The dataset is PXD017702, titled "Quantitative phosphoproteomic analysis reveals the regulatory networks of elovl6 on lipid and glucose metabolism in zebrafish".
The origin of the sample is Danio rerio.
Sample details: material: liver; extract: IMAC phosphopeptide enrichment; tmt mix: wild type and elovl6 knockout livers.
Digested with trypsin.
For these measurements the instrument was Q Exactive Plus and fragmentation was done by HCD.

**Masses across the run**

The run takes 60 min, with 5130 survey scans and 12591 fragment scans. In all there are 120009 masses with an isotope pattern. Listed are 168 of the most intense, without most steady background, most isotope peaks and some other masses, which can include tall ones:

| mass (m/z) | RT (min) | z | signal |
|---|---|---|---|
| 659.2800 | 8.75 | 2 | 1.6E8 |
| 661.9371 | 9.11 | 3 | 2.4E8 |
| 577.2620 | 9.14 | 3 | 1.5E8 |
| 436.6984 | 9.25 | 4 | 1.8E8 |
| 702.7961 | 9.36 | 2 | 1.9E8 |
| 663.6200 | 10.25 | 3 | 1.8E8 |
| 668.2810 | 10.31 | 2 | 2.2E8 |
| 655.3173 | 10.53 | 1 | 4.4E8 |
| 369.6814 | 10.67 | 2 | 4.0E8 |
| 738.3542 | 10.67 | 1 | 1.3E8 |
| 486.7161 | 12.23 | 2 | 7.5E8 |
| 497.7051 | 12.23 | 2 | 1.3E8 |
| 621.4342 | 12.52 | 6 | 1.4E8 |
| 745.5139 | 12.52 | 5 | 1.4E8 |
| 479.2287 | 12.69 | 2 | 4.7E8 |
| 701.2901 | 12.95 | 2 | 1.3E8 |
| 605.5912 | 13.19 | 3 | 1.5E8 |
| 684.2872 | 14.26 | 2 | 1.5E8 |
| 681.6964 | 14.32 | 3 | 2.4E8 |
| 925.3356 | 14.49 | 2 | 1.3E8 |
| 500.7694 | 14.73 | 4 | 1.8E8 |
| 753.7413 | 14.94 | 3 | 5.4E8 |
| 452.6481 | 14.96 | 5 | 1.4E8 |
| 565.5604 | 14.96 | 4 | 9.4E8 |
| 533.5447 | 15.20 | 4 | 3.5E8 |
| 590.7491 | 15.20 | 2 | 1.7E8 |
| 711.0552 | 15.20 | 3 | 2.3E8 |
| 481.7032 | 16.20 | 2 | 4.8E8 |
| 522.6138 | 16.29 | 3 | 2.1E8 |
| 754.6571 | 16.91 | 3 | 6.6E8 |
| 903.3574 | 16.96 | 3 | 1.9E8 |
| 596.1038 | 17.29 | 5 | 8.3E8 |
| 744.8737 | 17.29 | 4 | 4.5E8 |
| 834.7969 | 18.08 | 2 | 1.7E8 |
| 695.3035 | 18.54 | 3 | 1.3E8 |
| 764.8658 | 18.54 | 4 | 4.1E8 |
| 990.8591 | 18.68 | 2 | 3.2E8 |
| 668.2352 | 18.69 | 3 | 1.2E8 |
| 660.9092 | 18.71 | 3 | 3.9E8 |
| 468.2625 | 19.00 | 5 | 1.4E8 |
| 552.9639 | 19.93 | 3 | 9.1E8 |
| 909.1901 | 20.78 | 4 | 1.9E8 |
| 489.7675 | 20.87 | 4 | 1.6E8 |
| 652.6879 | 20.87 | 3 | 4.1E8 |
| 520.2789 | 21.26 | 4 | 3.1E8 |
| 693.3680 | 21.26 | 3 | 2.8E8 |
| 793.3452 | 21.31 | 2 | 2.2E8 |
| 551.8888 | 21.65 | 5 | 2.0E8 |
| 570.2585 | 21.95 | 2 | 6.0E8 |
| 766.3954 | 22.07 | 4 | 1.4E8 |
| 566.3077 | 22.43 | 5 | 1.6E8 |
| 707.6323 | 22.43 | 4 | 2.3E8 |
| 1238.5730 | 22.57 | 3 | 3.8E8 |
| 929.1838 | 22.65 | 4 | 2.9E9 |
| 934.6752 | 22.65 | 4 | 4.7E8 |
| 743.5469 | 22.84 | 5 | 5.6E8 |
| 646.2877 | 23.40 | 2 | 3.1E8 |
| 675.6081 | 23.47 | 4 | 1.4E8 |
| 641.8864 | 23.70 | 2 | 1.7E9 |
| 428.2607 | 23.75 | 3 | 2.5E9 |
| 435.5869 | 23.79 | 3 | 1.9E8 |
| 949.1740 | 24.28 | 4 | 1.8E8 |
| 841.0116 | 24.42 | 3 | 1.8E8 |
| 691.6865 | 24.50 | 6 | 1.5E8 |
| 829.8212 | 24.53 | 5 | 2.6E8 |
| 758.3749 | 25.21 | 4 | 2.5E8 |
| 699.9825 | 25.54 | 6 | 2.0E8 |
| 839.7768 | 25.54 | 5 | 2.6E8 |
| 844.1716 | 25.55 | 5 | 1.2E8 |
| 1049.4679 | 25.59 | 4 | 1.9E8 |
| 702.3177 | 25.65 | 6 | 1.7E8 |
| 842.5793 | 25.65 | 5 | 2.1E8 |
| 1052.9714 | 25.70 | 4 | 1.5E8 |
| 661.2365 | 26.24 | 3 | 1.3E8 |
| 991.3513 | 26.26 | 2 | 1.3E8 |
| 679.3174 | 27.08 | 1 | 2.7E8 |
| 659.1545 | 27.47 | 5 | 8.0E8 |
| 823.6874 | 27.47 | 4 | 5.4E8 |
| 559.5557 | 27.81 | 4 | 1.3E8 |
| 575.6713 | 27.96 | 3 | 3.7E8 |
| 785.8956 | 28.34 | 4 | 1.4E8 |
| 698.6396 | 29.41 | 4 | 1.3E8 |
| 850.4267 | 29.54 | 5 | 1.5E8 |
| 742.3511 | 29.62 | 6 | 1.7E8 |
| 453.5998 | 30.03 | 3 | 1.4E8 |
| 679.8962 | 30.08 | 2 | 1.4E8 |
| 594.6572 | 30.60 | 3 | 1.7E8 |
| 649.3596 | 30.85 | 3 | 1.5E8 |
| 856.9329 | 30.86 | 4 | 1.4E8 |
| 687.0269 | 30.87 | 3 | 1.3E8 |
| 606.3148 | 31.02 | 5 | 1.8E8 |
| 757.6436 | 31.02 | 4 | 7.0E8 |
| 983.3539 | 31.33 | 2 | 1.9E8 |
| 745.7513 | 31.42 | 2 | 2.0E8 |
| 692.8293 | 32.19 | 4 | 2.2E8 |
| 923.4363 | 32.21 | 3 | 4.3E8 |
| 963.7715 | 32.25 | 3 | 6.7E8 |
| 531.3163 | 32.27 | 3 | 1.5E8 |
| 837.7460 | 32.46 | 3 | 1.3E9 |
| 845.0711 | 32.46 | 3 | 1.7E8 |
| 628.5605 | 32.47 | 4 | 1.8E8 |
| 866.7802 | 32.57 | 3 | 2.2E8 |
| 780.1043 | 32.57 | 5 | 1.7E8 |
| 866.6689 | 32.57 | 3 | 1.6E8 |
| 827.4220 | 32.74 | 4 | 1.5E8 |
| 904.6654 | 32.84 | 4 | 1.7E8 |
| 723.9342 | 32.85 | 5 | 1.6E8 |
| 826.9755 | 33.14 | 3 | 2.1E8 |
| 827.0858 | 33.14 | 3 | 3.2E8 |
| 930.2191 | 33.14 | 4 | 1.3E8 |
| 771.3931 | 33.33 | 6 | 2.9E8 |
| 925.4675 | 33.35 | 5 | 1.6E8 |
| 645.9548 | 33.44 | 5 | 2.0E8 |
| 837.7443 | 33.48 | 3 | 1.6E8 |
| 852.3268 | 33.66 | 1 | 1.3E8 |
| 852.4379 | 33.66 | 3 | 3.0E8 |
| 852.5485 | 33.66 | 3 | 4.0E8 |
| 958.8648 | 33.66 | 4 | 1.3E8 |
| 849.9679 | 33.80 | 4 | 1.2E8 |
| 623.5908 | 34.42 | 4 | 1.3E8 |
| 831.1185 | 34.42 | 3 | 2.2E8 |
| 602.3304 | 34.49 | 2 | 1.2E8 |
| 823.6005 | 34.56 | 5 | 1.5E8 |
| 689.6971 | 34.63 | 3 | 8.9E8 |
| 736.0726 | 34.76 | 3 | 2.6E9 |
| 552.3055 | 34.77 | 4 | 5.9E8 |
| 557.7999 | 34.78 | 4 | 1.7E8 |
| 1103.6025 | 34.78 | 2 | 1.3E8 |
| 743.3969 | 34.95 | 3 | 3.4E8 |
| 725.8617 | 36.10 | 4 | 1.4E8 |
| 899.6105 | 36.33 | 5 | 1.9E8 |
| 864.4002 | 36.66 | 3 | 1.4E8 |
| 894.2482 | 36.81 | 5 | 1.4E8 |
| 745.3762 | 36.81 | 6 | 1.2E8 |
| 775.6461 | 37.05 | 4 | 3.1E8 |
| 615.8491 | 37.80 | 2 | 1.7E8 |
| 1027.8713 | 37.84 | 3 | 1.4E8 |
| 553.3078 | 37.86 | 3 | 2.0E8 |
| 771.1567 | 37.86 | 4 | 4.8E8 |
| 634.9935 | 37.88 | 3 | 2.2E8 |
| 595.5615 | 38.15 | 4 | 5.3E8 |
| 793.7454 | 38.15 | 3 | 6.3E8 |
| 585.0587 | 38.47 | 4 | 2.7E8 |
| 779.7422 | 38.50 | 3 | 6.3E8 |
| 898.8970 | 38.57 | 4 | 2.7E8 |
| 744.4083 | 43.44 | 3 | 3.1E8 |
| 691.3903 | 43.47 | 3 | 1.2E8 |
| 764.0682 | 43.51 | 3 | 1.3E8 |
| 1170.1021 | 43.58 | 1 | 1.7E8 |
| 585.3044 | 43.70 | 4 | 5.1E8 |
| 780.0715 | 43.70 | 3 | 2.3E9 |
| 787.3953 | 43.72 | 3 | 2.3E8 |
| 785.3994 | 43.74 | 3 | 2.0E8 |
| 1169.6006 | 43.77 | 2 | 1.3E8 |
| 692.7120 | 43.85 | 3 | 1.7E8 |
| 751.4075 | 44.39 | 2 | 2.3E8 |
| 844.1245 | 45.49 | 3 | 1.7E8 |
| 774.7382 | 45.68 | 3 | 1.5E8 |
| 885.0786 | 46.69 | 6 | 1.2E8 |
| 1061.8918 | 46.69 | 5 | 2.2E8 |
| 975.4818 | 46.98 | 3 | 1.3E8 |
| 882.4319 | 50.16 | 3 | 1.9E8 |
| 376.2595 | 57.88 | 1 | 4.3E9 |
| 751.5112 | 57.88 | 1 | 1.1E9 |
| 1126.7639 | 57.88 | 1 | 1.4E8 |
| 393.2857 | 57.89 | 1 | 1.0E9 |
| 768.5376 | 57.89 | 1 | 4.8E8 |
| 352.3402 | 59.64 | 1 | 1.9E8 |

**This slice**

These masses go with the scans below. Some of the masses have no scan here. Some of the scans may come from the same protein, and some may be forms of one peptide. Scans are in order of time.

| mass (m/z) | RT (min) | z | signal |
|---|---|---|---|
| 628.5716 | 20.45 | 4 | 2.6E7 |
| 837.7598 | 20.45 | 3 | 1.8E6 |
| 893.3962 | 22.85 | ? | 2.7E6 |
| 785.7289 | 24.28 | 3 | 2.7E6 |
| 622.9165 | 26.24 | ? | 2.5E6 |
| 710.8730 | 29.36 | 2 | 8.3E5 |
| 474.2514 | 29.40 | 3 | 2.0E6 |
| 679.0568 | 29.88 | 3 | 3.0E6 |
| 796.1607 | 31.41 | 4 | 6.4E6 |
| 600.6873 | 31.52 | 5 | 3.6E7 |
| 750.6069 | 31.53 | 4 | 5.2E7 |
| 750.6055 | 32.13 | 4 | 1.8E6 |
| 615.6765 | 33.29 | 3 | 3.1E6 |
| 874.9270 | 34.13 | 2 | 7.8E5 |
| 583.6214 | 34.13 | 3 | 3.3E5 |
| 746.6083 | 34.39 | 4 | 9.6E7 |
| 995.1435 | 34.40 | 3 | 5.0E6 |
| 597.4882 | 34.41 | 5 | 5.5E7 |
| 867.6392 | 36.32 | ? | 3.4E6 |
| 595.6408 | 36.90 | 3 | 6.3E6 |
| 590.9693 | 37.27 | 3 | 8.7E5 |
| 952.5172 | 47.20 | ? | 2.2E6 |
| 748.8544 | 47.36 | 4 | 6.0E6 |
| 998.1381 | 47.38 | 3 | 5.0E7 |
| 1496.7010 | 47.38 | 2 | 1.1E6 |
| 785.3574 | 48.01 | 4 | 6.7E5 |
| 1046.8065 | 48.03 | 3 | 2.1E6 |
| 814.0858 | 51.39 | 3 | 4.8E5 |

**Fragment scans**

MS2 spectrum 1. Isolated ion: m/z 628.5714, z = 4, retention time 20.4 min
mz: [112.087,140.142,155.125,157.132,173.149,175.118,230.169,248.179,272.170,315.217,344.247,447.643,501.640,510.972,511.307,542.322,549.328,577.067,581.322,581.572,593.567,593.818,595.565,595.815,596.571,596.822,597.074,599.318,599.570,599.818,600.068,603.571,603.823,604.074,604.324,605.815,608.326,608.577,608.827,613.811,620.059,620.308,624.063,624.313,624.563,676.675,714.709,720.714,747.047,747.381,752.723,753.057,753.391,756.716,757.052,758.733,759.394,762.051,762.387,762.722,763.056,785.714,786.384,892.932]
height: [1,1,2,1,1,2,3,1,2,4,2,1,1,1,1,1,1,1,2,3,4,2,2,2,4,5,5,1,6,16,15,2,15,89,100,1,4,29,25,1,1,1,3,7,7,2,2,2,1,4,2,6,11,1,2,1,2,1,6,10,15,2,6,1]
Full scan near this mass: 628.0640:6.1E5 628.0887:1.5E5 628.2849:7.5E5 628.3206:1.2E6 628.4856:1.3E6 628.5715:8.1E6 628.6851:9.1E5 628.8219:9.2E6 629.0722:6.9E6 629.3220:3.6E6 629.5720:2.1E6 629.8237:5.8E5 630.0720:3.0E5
Leading candidate: (+229.16)-RSS(+79.97)K(+229.16)C(+57.02)C(+57.02)C(+57.02)IYEK(+229.16)PR
Certainty: 0.40
Other possibilities: (+229.16)-RS(+79.97)SK(+229.16)C(+57.02)C(+57.02)C(+57.02)IYEK(+229.16)PR (0.30); (+229.16)-RSSK(+229.16)C(+57.02)C(+57.02)C(+57.02)IY(+79.97)EK(+229.16)PR (0.20)
From: E3 ubiquitin-protein ligase PPP1R11 (ppp1r11, Q568K2)
Peak assignments, assuming the first: precursor-H3PO4++++ iso1 = 604.324; precursor-H3PO4++++ = 604.074; precursor-NH3++++ = 624.313; precursor-NH3++++ iso1 = 624.563; y3++ = 315.217; b11+++ = 747.381; cleaved tag = 230.169; precursor-H2O++++ = 624.063; y2 = 272.170; y1 = 175.118; b10-H3PO4++ = 892.932; b3-H3PO4 = 542.322; imm. R-NH3 = 112.087

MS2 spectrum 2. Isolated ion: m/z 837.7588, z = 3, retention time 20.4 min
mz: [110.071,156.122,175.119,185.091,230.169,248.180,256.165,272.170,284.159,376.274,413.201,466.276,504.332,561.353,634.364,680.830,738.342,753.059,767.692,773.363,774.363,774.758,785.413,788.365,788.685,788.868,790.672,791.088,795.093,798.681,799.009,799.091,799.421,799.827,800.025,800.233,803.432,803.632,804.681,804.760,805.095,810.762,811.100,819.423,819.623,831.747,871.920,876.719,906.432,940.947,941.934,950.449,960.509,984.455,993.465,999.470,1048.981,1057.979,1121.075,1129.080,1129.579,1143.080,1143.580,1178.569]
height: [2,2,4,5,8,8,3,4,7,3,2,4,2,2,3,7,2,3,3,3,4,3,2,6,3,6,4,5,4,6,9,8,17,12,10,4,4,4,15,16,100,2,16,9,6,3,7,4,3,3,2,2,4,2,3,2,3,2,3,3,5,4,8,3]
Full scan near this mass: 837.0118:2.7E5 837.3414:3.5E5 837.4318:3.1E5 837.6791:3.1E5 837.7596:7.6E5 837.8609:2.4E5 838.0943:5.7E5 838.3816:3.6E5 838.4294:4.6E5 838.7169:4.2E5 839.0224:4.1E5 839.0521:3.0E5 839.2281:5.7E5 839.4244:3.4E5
Leading candidate: (+229.16)-RSSK(+229.16)C(+57.02)C(+57.02)C(+57.02)IY(+79.97)EK(+229.16)PR
Certainty: 0.50
Other possibilities: (+229.16)-RSS(+79.97)K(+229.16)C(+57.02)C(+57.02)C(+57.02)IYEK(+229.16)PR (0.20); (+229.16)-RS(+79.97)SK(+229.16)C(+57.02)C(+57.02)C(+57.02)IYEK(+229.16)PR (0.20)
From: E3 ubiquitin-protein ligase PPP1R11 (ppp1r11, Q568K2)
Peak assignments, assuming the first: precursor-H3PO4+++ = 805.095; cleaved tag = 230.169; y1 = 175.119; y2 = 272.170; precursor-H2O+++ = 831.747; b10++ = 941.934

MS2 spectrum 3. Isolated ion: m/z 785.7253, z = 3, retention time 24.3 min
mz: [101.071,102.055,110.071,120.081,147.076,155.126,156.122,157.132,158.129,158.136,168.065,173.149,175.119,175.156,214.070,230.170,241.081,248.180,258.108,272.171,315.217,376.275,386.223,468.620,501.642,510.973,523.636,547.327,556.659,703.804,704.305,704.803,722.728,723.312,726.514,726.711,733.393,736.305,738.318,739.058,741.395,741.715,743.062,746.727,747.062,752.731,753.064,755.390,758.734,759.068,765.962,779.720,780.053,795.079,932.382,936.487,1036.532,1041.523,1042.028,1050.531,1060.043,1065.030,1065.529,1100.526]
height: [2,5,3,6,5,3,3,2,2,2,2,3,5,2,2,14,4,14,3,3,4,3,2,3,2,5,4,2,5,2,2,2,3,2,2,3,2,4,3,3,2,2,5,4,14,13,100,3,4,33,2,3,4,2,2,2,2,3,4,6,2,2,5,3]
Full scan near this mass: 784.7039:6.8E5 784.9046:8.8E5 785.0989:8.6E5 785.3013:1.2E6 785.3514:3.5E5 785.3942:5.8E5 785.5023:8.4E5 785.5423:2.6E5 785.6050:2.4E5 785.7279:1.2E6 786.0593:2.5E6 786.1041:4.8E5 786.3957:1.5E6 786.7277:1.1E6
Leading candidate: (+229.16)-SS(+79.97)K(+229.16)C(+57.02)C(+57.02)C(+57.02)IYEK(+229.16)PR
Certainty: 0.55
Other possibilities: (+229.16)-S(+79.97)SK(+229.16)C(+57.02)C(+57.02)C(+57.02)IYEK(+229.16)PR (0.30); (+229.16)-SSK(+229.16)C(+57.02)C(+57.02)C(+57.02)IY(+79.97)EK(+229.16)PR (0.05)
From: E3 ubiquitin-protein ligase PPP1R11 (ppp1r11, Q568K2)
Peak assignments, assuming the first: precursor-H3PO4+++ = 753.064; cleaved tag = 230.170; imm. E = 102.055; y1 = 175.119; precursor-NH3+++ = 780.053; b11-H3PO4++ = 1042.028; y3++ = 315.217; y2 = 272.171; precursor-H2O+++ = 779.720; y10++ = 936.487; b2-H3PO4 = 386.223

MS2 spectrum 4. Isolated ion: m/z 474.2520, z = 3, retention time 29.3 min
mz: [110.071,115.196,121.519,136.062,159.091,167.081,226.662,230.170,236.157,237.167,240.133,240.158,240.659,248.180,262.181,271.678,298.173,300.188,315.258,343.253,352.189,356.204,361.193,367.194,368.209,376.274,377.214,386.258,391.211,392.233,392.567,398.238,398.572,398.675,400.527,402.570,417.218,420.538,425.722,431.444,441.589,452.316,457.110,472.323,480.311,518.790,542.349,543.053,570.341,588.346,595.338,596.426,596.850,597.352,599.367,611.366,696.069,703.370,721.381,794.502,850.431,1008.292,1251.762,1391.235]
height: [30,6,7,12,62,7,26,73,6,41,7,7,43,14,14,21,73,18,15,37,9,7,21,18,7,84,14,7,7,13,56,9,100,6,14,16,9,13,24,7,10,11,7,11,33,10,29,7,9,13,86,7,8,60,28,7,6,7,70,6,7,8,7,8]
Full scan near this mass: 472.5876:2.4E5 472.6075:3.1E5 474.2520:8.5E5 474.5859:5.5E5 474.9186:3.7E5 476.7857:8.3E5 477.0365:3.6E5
Leading candidate: (+229.16)-LHDWS(+79.97)PK(+229.16)
Certainty: 0.99
From: Kynurenine 3-monooxygenase (kmo, Q1RLY6)
Peak assignments: b3 = 595.338; y1 = 376.274; cleaved tag = 230.170; b3++ = 298.173; imm. W = 159.091; b2++ = 240.659; y2++ = 237.167; b1 = 343.253; b2 = 480.311; imm. H = 110.071; y3-H3PO4 = 542.349; b5-H3PO4++ = 425.722; y3-H3PO4++ = 271.678; a1 = 315.258; a2 = 452.316; precursor-H3PO4+++ = 441.589; b5-H3PO4 = 850.431; b4++ = 391.211

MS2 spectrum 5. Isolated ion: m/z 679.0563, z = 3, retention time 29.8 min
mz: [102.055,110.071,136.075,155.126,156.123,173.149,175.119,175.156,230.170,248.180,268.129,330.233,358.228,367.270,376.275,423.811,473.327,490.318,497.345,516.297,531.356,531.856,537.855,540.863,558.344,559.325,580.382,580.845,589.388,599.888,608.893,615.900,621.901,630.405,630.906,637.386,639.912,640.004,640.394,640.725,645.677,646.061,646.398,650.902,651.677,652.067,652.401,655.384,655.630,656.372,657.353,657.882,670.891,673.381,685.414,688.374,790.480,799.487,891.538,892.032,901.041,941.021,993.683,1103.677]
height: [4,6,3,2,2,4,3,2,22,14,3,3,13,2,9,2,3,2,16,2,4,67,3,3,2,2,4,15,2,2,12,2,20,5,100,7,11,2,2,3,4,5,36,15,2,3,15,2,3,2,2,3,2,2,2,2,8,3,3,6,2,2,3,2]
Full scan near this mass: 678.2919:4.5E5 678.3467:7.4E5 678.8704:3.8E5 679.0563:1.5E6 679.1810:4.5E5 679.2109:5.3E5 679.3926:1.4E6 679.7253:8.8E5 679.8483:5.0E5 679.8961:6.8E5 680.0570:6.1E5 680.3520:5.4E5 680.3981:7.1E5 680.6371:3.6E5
Leading candidate: (+229.16)-QPLS(+79.97)PEK(+229.16)NINK(+229.16)
Certainty: 0.85
From: Zygote arrest protein 1 (zar1, Q7T3T8)
Peak assignments: precursor-H3PO4+++ = 646.398; cleaved tag = 230.170; y7++ = 650.902; b1 = 358.228; y1 = 376.275; y10-H3PO4++ = 790.480; b4-H3PO4 = 637.386; imm. E = 102.055; a1 = 330.233; y5++ = 537.855; y8-H3PO4++ = 685.414; y2 = 490.318; precursor-NH3+++ = 673.381

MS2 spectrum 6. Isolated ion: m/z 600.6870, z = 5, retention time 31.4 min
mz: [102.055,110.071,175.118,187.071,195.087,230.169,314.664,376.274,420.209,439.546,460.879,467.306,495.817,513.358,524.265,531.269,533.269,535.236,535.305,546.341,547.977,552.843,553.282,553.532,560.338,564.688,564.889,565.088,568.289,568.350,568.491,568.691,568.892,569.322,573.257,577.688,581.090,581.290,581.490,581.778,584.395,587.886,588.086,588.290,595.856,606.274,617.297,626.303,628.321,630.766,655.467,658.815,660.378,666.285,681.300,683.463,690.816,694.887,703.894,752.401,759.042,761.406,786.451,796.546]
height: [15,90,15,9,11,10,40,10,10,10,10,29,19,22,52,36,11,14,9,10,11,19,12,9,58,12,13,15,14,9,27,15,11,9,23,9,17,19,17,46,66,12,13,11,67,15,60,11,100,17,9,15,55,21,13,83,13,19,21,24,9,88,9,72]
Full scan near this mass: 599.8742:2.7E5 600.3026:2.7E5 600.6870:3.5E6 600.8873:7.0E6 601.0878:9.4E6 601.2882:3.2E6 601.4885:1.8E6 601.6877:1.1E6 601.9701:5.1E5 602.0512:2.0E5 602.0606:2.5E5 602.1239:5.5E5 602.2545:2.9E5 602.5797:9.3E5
Leading candidate: (+229.16)-LGLAVIHGEAESDM(+15.99)ADGRHS(+79.97)PPC(+57.02)VR
Certainty: 0.99
From: Phosphoribosyl pyrophosphate synthase-associated protein 1 isoform X1 (prpsap1, A0AC58IL06)
Peak assignments: y5 = 628.321; imm. H = 110.071; b13++ = 761.406; b5 = 683.463; b6 = 796.546; b10++ = 595.856; b4 = 584.395; y11-H3PO4++ = 617.297; b9++ = 560.338; b11++ = 660.378; y9-H3PO4++ = 524.265; y10-H3PO4++ = 581.778; y5++ = 314.664; y4 = 531.269; b7++ = 467.306; b13-H2O++ = 752.401; y9++ = 573.257; b3 = 513.358; y11++ = 666.285; b12++ = 703.894; b8++ = 495.817; precursor-H3PO4^5 iso1 = 581.290; b12-H2O++ = 694.887; y10++ = 630.766; precursor-H3PO4^5 iso2 = 581.490; precursor-H3PO4^5 = 581.090; y1 = 175.118; imm. E = 102.055; y12-H3PO4++ = 690.816; precursor-CH4SO^5 iso1 = 588.086; precursor-CH4SO^5 = 587.886; precursor-CH4SO^5 iso2 = 588.290; int HG = 195.087; cleaved tag = 230.169; int GE = 187.071; a5 = 655.467

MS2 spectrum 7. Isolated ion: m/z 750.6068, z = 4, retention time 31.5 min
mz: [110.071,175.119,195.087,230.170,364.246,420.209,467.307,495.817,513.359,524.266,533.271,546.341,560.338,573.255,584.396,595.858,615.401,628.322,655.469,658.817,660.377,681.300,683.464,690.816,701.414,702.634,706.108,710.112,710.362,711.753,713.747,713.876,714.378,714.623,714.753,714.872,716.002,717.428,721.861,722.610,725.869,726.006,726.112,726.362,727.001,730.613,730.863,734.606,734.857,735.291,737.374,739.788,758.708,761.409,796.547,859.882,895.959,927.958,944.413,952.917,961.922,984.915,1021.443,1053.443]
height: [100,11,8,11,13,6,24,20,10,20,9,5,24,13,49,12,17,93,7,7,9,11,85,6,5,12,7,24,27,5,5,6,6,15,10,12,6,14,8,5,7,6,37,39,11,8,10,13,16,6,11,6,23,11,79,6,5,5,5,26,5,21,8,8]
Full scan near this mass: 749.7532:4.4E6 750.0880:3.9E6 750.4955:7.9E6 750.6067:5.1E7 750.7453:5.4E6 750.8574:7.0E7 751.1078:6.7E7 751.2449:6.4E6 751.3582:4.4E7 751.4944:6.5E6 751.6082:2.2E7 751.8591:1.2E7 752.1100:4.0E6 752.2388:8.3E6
The same neutral mass as scan 6, in a different charge state and at about the same time. Recurring here: scan 6's b8++, b9++, b10++, b11++, b13++, y1, y5 and y9++.
Leading candidate: (+229.16)-LGLAVIHGEAESDM(+15.99)ADGRHS(+79.97)PPC(+57.02)VR
Certainty: 0.99
From: Phosphoribosyl pyrophosphate synthase-associated protein 1 isoform X1 (prpsap1, A0AC58IL06)
Peak assignments: imm. H = 110.071; y5 = 628.322; b5 = 683.464; b6 = 796.547; b4 = 584.396; precursor-H3PO4++++ iso1 = 726.362; precursor-H3PO4++++ = 726.112; b7++ = 467.307; b9++ = 560.338; y18-H3PO4++ = 984.915; b8++ = 495.817; y9-H3PO4++ = 524.266; precursor-CH4SO++++ iso1 = 734.857; precursor-CH4SO++++ = 734.606; y9++ = 573.255; b10++ = 595.858; cleaved tag = 230.170; y1 = 175.119; b13++ = 761.409; b3 = 513.359; b11++ = 660.377; int HG = 195.087; y19-H3PO4++ = 1053.443; a5 = 655.469; y19+++ = 735.291; y12-H3PO4++ = 690.816; b16++ = 927.958

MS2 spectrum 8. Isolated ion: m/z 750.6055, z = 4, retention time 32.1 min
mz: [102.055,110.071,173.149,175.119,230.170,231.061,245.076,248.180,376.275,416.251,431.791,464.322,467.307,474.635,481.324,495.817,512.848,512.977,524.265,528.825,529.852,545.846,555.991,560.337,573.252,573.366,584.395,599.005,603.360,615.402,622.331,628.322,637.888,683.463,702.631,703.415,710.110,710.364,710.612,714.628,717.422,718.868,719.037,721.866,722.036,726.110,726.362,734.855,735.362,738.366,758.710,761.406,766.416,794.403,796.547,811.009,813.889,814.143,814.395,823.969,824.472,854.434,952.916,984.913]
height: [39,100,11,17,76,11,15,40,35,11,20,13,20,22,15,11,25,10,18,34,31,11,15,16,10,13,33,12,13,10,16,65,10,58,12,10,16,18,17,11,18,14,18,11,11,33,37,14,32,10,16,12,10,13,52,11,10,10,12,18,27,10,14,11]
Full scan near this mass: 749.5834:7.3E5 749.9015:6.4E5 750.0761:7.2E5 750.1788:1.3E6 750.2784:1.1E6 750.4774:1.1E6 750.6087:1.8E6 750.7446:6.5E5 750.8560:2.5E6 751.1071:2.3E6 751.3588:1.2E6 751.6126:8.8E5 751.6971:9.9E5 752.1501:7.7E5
Same precursor as scan 7. Recurring here: scan 7's b6, b7++, b8++, b9++, b13++, y1, y5 and y9++.
Leading candidate: (+229.16)-LGLAVIHGEAESDM(+15.99)ADGRHS(+79.97)PPC(+57.02)VR
Certainty: 0.90
From: Phosphoribosyl pyrophosphate synthase-associated protein 1 isoform X1 (prpsap1, A0AC58IL06)
Peak assignments: imm. H = 110.071; cleaved tag = 230.170; y5 = 628.322; b5 = 683.463; b6 = 796.547; imm. E = 102.055; precursor-H3PO4++++ iso1 = 726.362; precursor-H3PO4++++ = 726.110; b4 = 584.395; b7++ = 467.307; y9-H3PO4++ = 524.265; y1 = 175.119; b9++ = 560.337; b13++ = 761.406; b8++ = 495.817; y18-H3PO4++ = 984.913; y9++ = 573.252

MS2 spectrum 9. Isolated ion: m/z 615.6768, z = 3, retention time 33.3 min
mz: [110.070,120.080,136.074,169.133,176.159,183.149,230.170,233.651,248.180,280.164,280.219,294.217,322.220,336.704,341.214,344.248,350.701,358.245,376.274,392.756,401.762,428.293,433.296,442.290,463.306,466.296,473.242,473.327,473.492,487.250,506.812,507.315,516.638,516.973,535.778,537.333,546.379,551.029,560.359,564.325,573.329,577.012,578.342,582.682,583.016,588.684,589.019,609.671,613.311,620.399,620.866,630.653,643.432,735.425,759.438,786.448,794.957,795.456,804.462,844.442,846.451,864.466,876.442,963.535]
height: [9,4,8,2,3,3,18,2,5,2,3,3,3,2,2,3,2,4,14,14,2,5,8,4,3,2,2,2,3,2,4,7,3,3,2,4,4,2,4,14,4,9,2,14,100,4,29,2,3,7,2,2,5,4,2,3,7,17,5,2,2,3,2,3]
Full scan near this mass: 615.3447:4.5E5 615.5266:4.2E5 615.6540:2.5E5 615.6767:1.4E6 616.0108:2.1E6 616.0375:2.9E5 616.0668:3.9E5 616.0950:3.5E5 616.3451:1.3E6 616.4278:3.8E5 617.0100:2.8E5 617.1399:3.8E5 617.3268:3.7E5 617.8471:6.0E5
Leading candidate: (+229.16)-K(+229.16)QS(+79.97)VEDIMK(+229.16)
Certainty: 0.99
From: Phosphoglucomutase-1 (pgm1, Q7SXW7)
Peak assignments: precursor-H3PO4+++ = 583.016; cleaved tag = 230.170; y1 = 376.274; b6-H3PO4++ = 564.325; b3-H3PO4++ = 392.756; y2 = 507.315; y3 = 620.399; b2++ = 358.245; y4 = 735.425; b4-H3PO4++ = 442.290; b5-H3PO4++ = 506.812; b1++ = 294.217; y5 = 864.466; b6++ = 613.311; y6 = 963.535; precursor-H2O+++ = 609.671; b7-H3PO4++ = 620.866; y5-H2O = 846.451

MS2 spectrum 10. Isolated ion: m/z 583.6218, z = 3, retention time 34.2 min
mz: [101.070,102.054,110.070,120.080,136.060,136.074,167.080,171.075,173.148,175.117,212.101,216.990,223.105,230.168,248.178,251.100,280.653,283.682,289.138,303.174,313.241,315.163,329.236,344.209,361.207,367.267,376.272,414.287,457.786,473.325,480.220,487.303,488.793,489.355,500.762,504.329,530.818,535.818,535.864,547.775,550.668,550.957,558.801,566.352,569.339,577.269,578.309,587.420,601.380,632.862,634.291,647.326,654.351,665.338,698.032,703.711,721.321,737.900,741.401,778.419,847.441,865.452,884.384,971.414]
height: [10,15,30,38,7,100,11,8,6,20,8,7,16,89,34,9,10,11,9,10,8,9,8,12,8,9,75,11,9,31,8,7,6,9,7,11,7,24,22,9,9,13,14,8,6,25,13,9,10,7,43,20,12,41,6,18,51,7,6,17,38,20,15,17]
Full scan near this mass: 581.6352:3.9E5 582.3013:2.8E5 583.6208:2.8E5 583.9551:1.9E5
Leading candidate: (+229.16)-NFSSLSYSGPSMSR
Certainty: 0.99
From: Keratin, type II cytoskeletal 8 (krt8, Q6NWF6) (or a close relative)
Peak assignments: imm. Y = 136.074; cleaved tag = 230.168; y7 = 721.321; y6 = 634.291; b4 = 665.338; b6-H2O = 847.441; imm. F = 120.080; y5 = 577.269; b6 = 865.452; y1 = 175.117; b4-H2O = 647.326; y9 = 971.414; b5 = 778.419; int SY-CO = 223.105; y8 = 884.384; b3 = 578.309; b1 = 344.209; y5++ = 289.138; int SY = 251.100; y4 = 480.220

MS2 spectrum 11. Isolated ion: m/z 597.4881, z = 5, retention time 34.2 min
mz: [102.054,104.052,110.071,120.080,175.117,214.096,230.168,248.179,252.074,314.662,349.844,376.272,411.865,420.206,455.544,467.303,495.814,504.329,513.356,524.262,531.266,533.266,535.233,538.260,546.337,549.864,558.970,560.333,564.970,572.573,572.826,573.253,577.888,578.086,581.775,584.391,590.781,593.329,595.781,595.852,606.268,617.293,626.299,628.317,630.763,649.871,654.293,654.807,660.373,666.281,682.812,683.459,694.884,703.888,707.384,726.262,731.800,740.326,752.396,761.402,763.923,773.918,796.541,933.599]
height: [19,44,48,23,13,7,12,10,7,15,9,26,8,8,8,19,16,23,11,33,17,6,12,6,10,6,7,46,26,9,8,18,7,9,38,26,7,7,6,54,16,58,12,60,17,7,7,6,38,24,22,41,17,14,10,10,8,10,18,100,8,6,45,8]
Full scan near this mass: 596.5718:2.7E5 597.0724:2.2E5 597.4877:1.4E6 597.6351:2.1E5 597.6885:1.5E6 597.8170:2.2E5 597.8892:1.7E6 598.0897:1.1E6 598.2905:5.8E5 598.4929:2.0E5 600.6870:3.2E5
Relative to scan 8, this peptide measures about 15.99 Da lighter. Shared peaks include scan 8's b6, b7++, b8++, b9++, b13++, y1, y5 and y9++.
Leading candidate: (+229.16)-LGLAVIHGEAESDMADGRHS(+79.97)PPC(+57.02)VR
Certainty: 0.99
From: Phosphoribosyl pyrophosphate synthase-associated protein 1 isoform X1 (prpsap1, A0AC58IL06)
Peak assignments: b13++ = 761.402; y5 = 628.317; y11-H3PO4++ = 617.293; b10++ = 595.852; imm. H = 110.071; b9++ = 560.333; b6 = 796.541; imm. M = 104.052; b5 = 683.459; b11++ = 660.373; y10-H3PO4++ = 581.775; y9-H3PO4++ = 524.262; b4 = 584.391; y11++ = 666.281; y12-H3PO4++ = 682.812; imm. E = 102.054; b7++ = 467.303; b13-H2O++ = 752.396; y9++ = 573.253; b12-H2O++ = 694.884; y10++ = 630.763; y4 = 531.266; b8++ = 495.814; y5++ = 314.662; b12++ = 703.888; y1 = 175.117; cleaved tag = 230.168; b3 = 513.356; y13-H3PO4++ = 740.326; precursor-H3PO4^5 iso1 = 578.086; y12++ = 731.800; b7 = 933.599; precursor-H3PO4^5 = 577.888

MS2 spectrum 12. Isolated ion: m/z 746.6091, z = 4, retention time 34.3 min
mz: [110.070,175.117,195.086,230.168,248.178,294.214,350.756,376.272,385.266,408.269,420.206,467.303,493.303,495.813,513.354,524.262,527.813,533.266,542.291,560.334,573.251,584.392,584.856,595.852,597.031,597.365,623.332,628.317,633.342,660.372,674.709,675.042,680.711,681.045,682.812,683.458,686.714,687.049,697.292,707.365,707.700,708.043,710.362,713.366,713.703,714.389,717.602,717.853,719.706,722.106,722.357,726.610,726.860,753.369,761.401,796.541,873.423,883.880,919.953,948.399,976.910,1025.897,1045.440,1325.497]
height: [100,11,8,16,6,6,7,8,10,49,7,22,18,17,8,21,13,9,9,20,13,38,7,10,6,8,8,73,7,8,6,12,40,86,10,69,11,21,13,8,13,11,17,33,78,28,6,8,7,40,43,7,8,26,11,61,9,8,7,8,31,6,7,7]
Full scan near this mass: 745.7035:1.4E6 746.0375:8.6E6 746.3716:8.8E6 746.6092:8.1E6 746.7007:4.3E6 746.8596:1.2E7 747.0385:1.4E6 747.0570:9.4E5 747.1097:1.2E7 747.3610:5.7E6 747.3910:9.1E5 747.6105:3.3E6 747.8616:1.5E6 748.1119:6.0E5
Same neutral mass as scan 11, at another charge and at about the same time. Recurring here: that scan's b8++, b9++, b10++, b11++, b13++, y1, y5 and y9++.
Leading candidate: (+229.16)-LGLAVIHGEAESDMADGRHS(+79.97)PPC(+57.02)VR
Certainty: 0.99
From: Phosphoribosyl pyrophosphate synthase-associated protein 1 isoform X1 (prpsap1, A0AC58IL06)
Peak assignments: imm. H = 110.070; y5 = 628.317; b5 = 683.458; b6 = 796.541; precursor-H3PO4++++ iso1 = 722.357; precursor-H3PO4++++ = 722.106; b4 = 584.392; y18-H3PO4++ = 976.910; b7++ = 467.303; y9-H3PO4++ = 524.262; b9++ = 560.334; b8++ = 495.813; cleaved tag = 230.168; y9++ = 573.251; y1 = 175.117; b13++ = 761.401; b10++ = 595.852; y12-H3PO4++ = 682.812; y17-H3PO4++ = 948.399; y16-H3PO4++ = 883.880; int HG = 195.086; b3 = 513.354; b11++ = 660.372; y19-H3PO4++ = 1045.440; b16++ = 919.953; y18++ = 1025.897

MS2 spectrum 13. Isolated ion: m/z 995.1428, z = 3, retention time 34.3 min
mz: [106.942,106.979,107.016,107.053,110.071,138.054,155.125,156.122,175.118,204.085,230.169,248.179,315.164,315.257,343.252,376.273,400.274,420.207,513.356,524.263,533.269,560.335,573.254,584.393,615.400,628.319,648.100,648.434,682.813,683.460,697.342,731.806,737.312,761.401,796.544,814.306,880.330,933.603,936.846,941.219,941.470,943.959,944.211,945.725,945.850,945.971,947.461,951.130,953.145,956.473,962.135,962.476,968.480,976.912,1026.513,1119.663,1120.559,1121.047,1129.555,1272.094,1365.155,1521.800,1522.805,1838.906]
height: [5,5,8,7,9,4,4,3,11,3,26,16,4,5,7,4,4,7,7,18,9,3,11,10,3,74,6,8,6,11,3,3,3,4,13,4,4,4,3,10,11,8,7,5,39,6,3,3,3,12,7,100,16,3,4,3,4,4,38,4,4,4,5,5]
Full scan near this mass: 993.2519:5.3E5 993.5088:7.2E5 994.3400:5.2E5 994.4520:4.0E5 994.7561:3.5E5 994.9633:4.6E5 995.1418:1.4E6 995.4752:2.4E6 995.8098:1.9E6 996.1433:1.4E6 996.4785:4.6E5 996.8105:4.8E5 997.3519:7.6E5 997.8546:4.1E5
The same neutral mass as scan 12, at another charge and at about the same time. The peaks in common include that scan's b4, b5, b6, b9++, b13++, y1, y5 and y9++.
Leading candidate: (+229.16)-LGLAVIHGEAESDMADGRHS(+79.97)PPC(+57.02)VR
Certainty: 0.99
From: Phosphoribosyl pyrophosphate synthase-associated protein 1 isoform X1 (prpsap1, A0AC58IL06)
Peak assignments: precursor-H3PO4+++ = 962.476; y5 = 628.319; b20-H3PO4++ = 1129.555; cleaved tag = 230.169; y9-H3PO4++ = 524.263; b6 = 796.544; y1 = 175.118; y9++ = 573.254; b5 = 683.460; b4 = 584.393; imm. H = 110.071; b1 = 343.252; b3 = 513.356; y12-H3PO4++ = 682.813; b16 = 1838.906; a1 = 315.257; b13 iso1 = 1522.805; b13 = 1521.800; b18++ = 1026.513; b7 = 933.603; b2 = 400.274; y24-H3PO4++ = 1272.094; b13++ = 761.401; y12++ = 731.806; b9 = 1119.663; y6-H3PO4 = 697.342; b9++ = 560.335; y18-H3PO4++ = 976.912

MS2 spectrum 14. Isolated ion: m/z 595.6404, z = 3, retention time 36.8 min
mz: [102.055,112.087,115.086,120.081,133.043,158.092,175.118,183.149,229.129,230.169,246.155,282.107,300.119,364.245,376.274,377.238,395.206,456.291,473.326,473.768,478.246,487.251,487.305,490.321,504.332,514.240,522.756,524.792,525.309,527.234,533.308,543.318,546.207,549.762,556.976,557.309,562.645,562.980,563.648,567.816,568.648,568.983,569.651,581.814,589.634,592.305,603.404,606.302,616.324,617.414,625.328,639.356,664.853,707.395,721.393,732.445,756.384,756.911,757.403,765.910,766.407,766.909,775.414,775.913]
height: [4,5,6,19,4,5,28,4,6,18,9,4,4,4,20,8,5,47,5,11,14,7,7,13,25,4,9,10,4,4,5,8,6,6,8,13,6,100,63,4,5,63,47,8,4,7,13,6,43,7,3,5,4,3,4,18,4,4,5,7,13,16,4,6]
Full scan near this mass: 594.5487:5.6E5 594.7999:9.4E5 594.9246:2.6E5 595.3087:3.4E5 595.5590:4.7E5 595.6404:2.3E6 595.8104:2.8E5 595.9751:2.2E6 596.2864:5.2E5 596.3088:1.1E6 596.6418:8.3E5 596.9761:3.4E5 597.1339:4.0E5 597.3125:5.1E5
Leading candidate: (+229.16)-FLLEC(+57.02)RNS(+79.97)PIAR
Certainty: 0.99
From: Eukaryotic translation initiation factor 4E-binding protein 3 (eif4ebp3, Q5U3D2)
Peak assignments: precursor-H3PO4+++ = 562.980; y4 = 456.291; b8-H3PO4++ = 616.324; y1 = 175.118; imm. F = 120.081; b4 = 732.445; cleaved tag = 230.169; y8-H3PO4++ = 478.246; b2 = 490.321; b3 = 603.404; b6++ = 524.792; y2 = 246.155; b1 = 377.238; b7++ = 581.814; y2-NH3 = 229.129; y6-H3PO4 = 639.356; imm. R-NH3 = 112.087; y1-NH3 = 158.092; y5-H3PO4 = 525.309; b9-H3PO4++ = 664.853; imm. E = 102.055; y8++ = 527.234; b10-H3PO4++ = 721.393; precursor-H2O+++ = 589.634; b11-H3PO4++ = 756.911; imm. C(cam) = 133.043

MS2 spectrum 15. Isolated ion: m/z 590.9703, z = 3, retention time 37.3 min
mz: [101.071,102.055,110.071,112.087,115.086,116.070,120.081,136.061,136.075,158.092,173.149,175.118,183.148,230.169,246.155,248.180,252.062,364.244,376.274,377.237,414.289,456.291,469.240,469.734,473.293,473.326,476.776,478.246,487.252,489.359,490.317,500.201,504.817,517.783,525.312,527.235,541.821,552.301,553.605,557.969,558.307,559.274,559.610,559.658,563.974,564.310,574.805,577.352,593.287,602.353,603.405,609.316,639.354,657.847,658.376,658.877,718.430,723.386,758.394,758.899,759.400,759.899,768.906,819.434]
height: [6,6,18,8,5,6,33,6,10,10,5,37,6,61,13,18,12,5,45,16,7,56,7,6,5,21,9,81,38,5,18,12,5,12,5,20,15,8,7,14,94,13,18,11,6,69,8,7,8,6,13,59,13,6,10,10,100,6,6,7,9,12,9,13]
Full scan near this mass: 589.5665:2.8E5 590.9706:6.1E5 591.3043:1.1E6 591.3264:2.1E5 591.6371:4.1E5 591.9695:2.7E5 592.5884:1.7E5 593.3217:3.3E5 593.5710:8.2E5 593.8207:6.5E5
Leading candidate: (+229.16)-FLLDC(+57.02)RNS(+79.97)PIAR
Certainty: 0.99
From: Eukaryotic translation initiation factor 4E-binding protein 3-like (eif4ebp3l, Q98TT6)
Peak assignments: b4 = 718.430; precursor-H3PO4+++ = 558.307; y8-H3PO4++ = 478.246; cleaved tag = 230.169; b8-H3PO4++ = 609.316; y4 = 456.291; y1 = 175.118; imm. F = 120.081; y8++ = 527.235; b2 = 490.317; b1 = 377.237; y2 = 246.155; y6-H3PO4 = 639.354; b3 = 603.405; b6++ = 517.783; y1-NH3 = 158.092; imm. R-NH3 = 112.087; b7++ = 574.805; b9-H3PO4++ = 657.847; y5-H3PO4 = 525.312

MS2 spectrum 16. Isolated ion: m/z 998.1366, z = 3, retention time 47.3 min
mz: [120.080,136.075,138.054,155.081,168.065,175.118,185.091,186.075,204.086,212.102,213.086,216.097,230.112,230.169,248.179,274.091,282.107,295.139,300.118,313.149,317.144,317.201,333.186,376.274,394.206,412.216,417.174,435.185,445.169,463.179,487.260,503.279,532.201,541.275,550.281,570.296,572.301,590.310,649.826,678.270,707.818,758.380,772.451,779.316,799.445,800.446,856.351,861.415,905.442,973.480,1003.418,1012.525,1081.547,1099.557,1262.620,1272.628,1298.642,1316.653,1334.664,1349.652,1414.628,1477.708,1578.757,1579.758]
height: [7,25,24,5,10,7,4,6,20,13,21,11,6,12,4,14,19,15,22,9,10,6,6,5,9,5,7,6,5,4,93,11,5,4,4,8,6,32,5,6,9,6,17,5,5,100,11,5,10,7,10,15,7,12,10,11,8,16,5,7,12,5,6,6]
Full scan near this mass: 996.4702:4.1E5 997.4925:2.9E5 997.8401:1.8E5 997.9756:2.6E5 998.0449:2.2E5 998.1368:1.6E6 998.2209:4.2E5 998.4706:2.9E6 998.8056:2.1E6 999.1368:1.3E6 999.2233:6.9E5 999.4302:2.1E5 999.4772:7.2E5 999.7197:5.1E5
Leading candidate: (+229.16)-SWSPLPDSYSQTPGGTVFSTT(+79.97)PGGTR
Certainty: 0.95
From: Eukaryotic translation initiation factor 4E-binding protein 3 (eif4ebp3, Q5U3D2)
Peak assignments: b5 = 800.446; y5 = 487.260; b3 = 590.310; imm. Y = 136.075; int PDS = 300.118; int PD = 213.086; int PDS-H2O = 282.107; a5 = 772.451; y14-H3PO4 = 1316.653; b7 = 1012.525; int PGG = 212.102; y14 = 1414.628; b8 = 1099.557; cleaved tag = 230.169; b2 = 503.279; int SQ = 216.097; y8 = 856.351; int SQT = 317.144; b9 = 1262.620; y9 = 1003.418; y9-H3PO4 = 905.442; int TPGG = 313.149; y14++ = 707.818; y6-H3PO4 = 570.296; b10 = 1349.652; imm. F = 120.080; y1 = 175.118; b8-H2O = 1081.547; int QT = 230.112; b12 iso1 = 1579.758; b1 = 317.201; b12 = 1578.757; y8-H3PO4 = 758.380; b3-H2O = 572.301; y3 = 333.186; int PDSYSQ = 678.270; int PG = 155.081; b11 = 1477.708; int PGGTV = 412.216; int PDSY = 463.179; int SP = 185.091

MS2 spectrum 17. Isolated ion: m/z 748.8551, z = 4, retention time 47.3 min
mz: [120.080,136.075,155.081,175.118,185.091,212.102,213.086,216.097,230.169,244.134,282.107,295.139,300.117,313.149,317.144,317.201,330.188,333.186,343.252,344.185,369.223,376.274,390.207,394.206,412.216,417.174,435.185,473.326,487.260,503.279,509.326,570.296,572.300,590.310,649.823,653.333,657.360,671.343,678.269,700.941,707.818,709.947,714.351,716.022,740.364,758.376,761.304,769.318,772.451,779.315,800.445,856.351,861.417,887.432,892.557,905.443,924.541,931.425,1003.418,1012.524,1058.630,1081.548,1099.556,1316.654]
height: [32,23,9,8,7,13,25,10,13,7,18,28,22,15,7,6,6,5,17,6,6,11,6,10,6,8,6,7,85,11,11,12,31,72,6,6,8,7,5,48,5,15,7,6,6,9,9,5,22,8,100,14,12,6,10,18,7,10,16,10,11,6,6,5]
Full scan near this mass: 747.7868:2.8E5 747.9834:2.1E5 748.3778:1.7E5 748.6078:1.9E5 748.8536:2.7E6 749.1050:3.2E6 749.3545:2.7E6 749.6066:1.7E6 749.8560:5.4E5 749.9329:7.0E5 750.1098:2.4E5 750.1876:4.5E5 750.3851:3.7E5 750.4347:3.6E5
The same neutral mass as scan 16, in a different charge state and at about the same time. Recurring here: that scan's b7, b8, y1, y3, y5, y8, y9 and y14++.
Leading candidate: (+229.16)-SWSPLPDSYSQTPGGTVFSTT(+79.97)PGGTR
Certainty: 0.95
From: Eukaryotic translation initiation factor 4E-binding protein 3 (eif4ebp3, Q5U3D2)
Peak assignments: b5 = 800.445; y5 = 487.260; b3 = 590.310; imm. F = 120.080; b3-H2O = 572.300; int PD = 213.086; imm. Y = 136.075; a5 = 772.451; int PDS = 300.117; int PDS-H2O = 282.107; y9-H3PO4 = 905.443; y9 = 1003.418; int TPGG = 313.149; y8 = 856.351; int PGG = 212.102; cleaved tag = 230.169; y6-H3PO4 = 570.296; b2 = 503.279; int SQ = 216.097; b7 = 1012.524; int PG = 155.081; y8-H3PO4 = 758.376; y1 = 175.118; y5++ = 244.134; int SP = 185.091; int SQT = 317.144; y7-H3PO4 = 671.343; b8 = 1099.556; b8-H2O = 1081.548; b1 = 317.201; int PGGTV = 412.216; y4 = 390.207; int PDSYSQ = 678.269; y14-H3PO4 = 1316.654; y3 = 333.186; y14++ = 707.818; y7 = 769.318

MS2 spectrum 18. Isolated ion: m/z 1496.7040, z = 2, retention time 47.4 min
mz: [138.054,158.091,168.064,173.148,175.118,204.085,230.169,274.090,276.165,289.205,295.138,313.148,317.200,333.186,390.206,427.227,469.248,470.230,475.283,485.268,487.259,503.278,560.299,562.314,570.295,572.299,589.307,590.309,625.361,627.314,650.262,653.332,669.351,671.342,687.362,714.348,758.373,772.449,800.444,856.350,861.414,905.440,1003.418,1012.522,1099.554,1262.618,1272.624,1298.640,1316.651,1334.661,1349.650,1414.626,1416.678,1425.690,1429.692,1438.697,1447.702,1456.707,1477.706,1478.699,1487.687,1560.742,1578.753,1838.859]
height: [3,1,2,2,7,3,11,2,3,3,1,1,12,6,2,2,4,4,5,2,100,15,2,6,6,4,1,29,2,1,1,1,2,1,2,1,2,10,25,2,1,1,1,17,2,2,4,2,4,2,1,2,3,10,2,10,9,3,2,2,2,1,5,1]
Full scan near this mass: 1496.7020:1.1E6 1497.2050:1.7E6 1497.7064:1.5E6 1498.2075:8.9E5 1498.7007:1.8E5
The same neutral mass as scan 17, in a different charge state and at about the same time. Recurring here: scan 17's b7, b8, y1, y3, y4, y5, y8 and y9.
Leading candidate: (+229.16)-SWSPLPDSYSQTPGGTVFSTT(+79.97)PGGTR
Certainty: 0.98
From: Eukaryotic translation initiation factor 4E-binding protein 3 (eif4ebp3, Q5U3D2)
Peak assignments: y5 = 487.259; b3 = 590.309; b5 = 800.444; b7 = 1012.522; b2 = 503.278; b1 = 317.200; cleaved tag = 230.169; a5 = 772.449; precursor-H3PO4++ = 1447.702; y1 = 175.118; a3 = 562.314; y6-H3PO4 = 570.295; y3 = 333.186; a2 = 475.283; b12 = 1578.753; b3-H2O = 572.299; y14-H3PO4 = 1316.651; y5-H2O = 469.248; y5-NH3 = 470.230; a1 = 289.205; y2 = 276.165; y14 = 1414.626; b8 = 1099.554; b11 iso1 = 1478.699; b9 = 1262.618; b11 = 1477.706; precursor-H2O++ = 1487.687; b4-H2O = 669.351; b2-H2O = 485.268; y4 = 390.206; b4 = 687.362; y8 = 856.350; y8-H3PO4 = 758.373; y9 = 1003.418; y9-H3PO4 = 905.440; y7-H3PO4 = 671.342; int TPGG = 313.148; b10 = 1349.650; y6-H2O = 650.262; y1-NH3 = 158.091; b12-H2O = 1560.742

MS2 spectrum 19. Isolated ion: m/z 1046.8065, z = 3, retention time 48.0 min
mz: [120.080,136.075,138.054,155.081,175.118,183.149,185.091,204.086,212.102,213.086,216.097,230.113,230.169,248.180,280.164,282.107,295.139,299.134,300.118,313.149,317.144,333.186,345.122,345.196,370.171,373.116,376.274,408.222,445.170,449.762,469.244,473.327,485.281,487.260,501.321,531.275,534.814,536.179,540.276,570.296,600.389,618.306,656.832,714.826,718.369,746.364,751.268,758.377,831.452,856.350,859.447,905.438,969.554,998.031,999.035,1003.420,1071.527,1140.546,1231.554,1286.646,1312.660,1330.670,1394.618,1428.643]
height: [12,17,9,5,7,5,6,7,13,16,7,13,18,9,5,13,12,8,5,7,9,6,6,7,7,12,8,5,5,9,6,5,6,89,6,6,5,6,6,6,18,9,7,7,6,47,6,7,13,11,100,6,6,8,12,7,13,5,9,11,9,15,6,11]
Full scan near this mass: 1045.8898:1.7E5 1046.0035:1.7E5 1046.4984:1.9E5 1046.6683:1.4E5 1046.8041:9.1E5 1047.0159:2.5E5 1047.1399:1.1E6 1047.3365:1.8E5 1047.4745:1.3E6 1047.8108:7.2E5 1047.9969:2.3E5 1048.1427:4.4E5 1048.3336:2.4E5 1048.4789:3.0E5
Leading candidate: (+229.16)-DWSQLPDC(+57.02)YSQTPGGTLFSTT(+79.97)PGGTR
Certainty: 0.95
From: Eukaryotic translation initiation factor 4E-binding protein 3-like (eif4ebp3l, Q98TT6)
Peak assignments: b5 = 859.447; y5 = 487.260; b4 = 746.364; cleaved tag = 230.169; imm. Y = 136.075; int PD = 213.086; y14-H3PO4 = 1330.670; int QT = 230.113; b7 = 1071.527; int PGG = 212.102; a5 = 831.452; int PDC(+57.02) = 373.116; imm. F = 120.080; y8 = 856.350; y14 = 1428.643; int SQT = 317.144; b8 = 1231.554; b3 = 618.306; int SQT-H2O = 299.134; int TPGG = 313.149; b1 = 345.196; y1 = 175.118; int SQ = 216.097; y9 = 1003.420; y14++ = 714.826; y8-H3PO4 = 758.377; y6-H3PO4 = 570.296; int PD-CO = 185.091; b2 = 531.275; b9 = 1394.618; y9-H3PO4 = 905.438; int PDC(+57.02)Y = 536.179; a4 = 718.369; y3 = 333.186; int PDC(+57.02)YSQ = 751.268; int PG = 155.081

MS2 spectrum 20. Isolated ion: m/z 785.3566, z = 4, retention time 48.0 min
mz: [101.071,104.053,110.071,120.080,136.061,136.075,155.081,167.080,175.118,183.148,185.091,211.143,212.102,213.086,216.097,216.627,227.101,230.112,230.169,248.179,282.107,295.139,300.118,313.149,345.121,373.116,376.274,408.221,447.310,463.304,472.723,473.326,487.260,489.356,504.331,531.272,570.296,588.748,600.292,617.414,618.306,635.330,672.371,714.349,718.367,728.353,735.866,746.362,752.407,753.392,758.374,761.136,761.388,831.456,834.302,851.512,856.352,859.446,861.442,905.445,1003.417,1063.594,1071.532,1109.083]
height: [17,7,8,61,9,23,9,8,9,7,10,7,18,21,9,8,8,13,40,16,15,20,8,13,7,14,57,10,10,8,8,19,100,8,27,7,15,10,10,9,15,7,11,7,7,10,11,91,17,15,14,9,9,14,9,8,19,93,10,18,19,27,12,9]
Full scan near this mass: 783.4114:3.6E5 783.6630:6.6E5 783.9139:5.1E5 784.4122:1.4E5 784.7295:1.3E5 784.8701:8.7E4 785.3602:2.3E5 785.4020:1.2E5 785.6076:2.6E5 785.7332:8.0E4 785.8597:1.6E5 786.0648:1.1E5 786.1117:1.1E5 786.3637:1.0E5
The same neutral mass as scan 19, in a different charge state and at about the same time. Recurring here: scan 19's b3, b4, b5, b7, y1, y5, y8 and y9.
Leading candidate: (+229.16)-DWSQLPDC(+57.02)YSQTPGGTLFSTT(+79.97)PGGTR
Certainty: 0.85
From: Eukaryotic translation initiation factor 4E-binding protein 3-like (eif4ebp3l, Q98TT6)
Peak assignments: y5 = 487.260; b5 = 859.446; b4 = 746.362; imm. F = 120.080; cleaved tag = 230.169; imm. Y = 136.075; int PD = 213.086; y8 = 856.352; y9 = 1003.417; int PGG = 212.102; y9-H3PO4 = 905.445; imm. Q = 101.071; b3 = 618.306; y6-H3PO4 = 570.296; int PDC(+57.02) = 373.116; y8-H3PO4 = 758.374; a5 = 831.456; int TPGG = 313.149; int QT = 230.112; b7 = 1071.532; int PD-CO = 185.091; b3-H2O = 600.292; b4-H2O = 728.353; int PG = 155.081; int SQ = 216.097; y1 = 175.118; a4 = 718.367; int LP = 211.143; int LP-CO = 183.148; b2 = 531.272

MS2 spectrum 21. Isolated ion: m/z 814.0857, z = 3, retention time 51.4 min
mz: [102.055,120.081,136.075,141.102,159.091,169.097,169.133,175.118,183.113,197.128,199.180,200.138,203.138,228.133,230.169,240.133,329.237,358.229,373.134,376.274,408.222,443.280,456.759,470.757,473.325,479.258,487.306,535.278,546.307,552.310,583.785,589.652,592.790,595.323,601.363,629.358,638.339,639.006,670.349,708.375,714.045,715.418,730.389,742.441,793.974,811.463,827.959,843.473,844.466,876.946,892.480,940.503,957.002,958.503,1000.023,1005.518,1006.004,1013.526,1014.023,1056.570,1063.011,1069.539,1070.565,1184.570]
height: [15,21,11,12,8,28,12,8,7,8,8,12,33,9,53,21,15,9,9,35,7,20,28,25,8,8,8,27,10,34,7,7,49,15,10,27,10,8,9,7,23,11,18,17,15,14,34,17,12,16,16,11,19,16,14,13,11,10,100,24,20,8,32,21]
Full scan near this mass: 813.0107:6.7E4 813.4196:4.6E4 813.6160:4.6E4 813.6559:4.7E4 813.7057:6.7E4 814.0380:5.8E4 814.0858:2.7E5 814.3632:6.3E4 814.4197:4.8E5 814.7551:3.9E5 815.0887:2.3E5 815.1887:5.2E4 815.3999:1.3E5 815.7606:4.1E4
Leading candidate: (+229.16)-VNWLS(+79.97)EEDLK(+229.16)EENIIA
Certainty: 0.99
From: Serglycin (srgn, B8A5H9)
Peak assignments: b13-H3PO4++ = 1014.023; cleaved tag = 230.169; b10-H3PO4++ = 827.959; y2 = 203.138; b14-H3PO4++ = 1070.565; b3 = 629.358; b8-H3PO4 = 1184.570; b13++ = 1063.011; b2 = 443.280; b12-H3PO4++ = 957.002; int K(+229.16)EEN = 730.389; b4 = 742.441; b11-H3PO4++ = 892.480; b10++ = 876.946; b1 = 329.237; imm. E = 102.055; b5-H3PO4 = 811.463; int EDLK(+229.16) = 715.418; b6-H3PO4 = 940.503; a3 = 601.363; int EEN = 373.134; b7-H3PO4 = 1069.539; imm. W = 159.091

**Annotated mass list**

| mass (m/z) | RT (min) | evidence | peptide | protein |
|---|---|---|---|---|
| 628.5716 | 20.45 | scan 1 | (+229.16)-RSS(+79.97)K(+229.16)C(+57.02)C(+57.02)C(+57.02)IYEK(+229.16)PR (site uncertain) | ppp1r11 |
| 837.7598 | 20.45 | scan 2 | (+229.16)-RSSK(+229.16)C(+57.02)C(+57.02)C(+57.02)IY(+79.97)EK(+229.16)PR (site uncertain) | ppp1r11 |
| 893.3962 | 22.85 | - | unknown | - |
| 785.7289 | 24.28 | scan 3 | (+229.16)-SS(+79.97)K(+229.16)C(+57.02)C(+57.02)C(+57.02)IYEK(+229.16)PR (site uncertain) | ppp1r11 |
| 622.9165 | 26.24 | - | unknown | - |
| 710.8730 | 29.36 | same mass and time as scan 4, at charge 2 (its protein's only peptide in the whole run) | (+229.16)-LHDWS(+79.97)PK(+229.16) | kmo (rests on one peptide) |
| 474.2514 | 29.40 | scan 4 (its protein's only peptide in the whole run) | (+229.16)-LHDWS(+79.97)PK(+229.16) | kmo (rests on one peptide) |
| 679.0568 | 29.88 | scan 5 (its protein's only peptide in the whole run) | (+229.16)-QPLS(+79.97)PEK(+229.16)NINK(+229.16) | zar1 (rests on one peptide) |
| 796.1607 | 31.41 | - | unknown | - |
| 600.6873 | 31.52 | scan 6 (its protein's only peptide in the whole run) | (+229.16)-LGLAVIHGEAESDM(+15.99)ADGRHS(+79.97)PPC(+57.02)VR | prpsap1 (rests on one peptide) |
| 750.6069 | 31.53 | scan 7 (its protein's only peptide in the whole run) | (+229.16)-LGLAVIHGEAESDM(+15.99)ADGRHS(+79.97)PPC(+57.02)VR | prpsap1 (rests on one peptide) |
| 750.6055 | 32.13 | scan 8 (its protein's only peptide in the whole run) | (+229.16)-LGLAVIHGEAESDM(+15.99)ADGRHS(+79.97)PPC(+57.02)VR | prpsap1 (rests on one peptide) |
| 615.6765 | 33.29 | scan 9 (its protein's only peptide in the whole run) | (+229.16)-K(+229.16)QS(+79.97)VEDIMK(+229.16) | pgm1 (rests on one peptide) |
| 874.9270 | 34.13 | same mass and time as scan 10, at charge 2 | (+229.16)-NFSSLSYSGPSMSR | krt8 (or a close relative) |
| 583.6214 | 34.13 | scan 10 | (+229.16)-NFSSLSYSGPSMSR | krt8 (or a close relative) |
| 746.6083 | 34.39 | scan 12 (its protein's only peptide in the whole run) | (+229.16)-LGLAVIHGEAESDMADGRHS(+79.97)PPC(+57.02)VR | prpsap1 (rests on one peptide) |
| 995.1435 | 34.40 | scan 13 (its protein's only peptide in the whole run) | (+229.16)-LGLAVIHGEAESDMADGRHS(+79.97)PPC(+57.02)VR | prpsap1 (rests on one peptide) |
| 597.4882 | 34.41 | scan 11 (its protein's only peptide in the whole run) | (+229.16)-LGLAVIHGEAESDMADGRHS(+79.97)PPC(+57.02)VR | prpsap1 (rests on one peptide) |
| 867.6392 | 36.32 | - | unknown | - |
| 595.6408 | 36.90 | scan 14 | (+229.16)-FLLEC(+57.02)RNS(+79.97)PIAR | eif4ebp3 |
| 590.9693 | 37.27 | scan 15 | (+229.16)-FLLDC(+57.02)RNS(+79.97)PIAR | eif4ebp3l |
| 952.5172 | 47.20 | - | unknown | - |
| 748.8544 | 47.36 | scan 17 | (+229.16)-SWSPLPDSYSQTPGGTVFSTT(+79.97)PGGTR | eif4ebp3 |
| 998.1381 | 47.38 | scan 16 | (+229.16)-SWSPLPDSYSQTPGGTVFSTT(+79.97)PGGTR | eif4ebp3 |
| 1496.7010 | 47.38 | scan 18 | (+229.16)-SWSPLPDSYSQTPGGTVFSTT(+79.97)PGGTR | eif4ebp3 |
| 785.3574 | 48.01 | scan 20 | (+229.16)-DWSQLPDC(+57.02)YSQTPGGTLFSTT(+79.97)PGGTR | eif4ebp3l |
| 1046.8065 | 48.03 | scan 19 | (+229.16)-DWSQLPDC(+57.02)YSQTPGGTLFSTT(+79.97)PGGTR | eif4ebp3l |
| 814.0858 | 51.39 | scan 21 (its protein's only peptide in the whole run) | (+229.16)-VNWLS(+79.97)EEDLK(+229.16)EENIIA | srgn (rests on one peptide) |

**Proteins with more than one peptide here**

- Scans 1, 2 and 3: 2 peptides of E3 ubiquitin-protein ligase PPP1R11 (ppp1r11, Q568K2). These scans cover residues 59-71 of its 122 residues.
- Scans 14, 16, 17 and 18: 2 peptides of Eukaryotic translation initiation factor 4E-binding protein 3 (eif4ebp3, Q5U3D2). These scans cover residues 21-46 and 53-64 of its 104 residues.
- Scans 15, 19 and 20: 2 peptides of Eukaryotic translation initiation factor 4E-binding protein 3-like (eif4ebp3l, Q98TT6). These scans cover residues 22-47 and 54-65 of its 112 residues.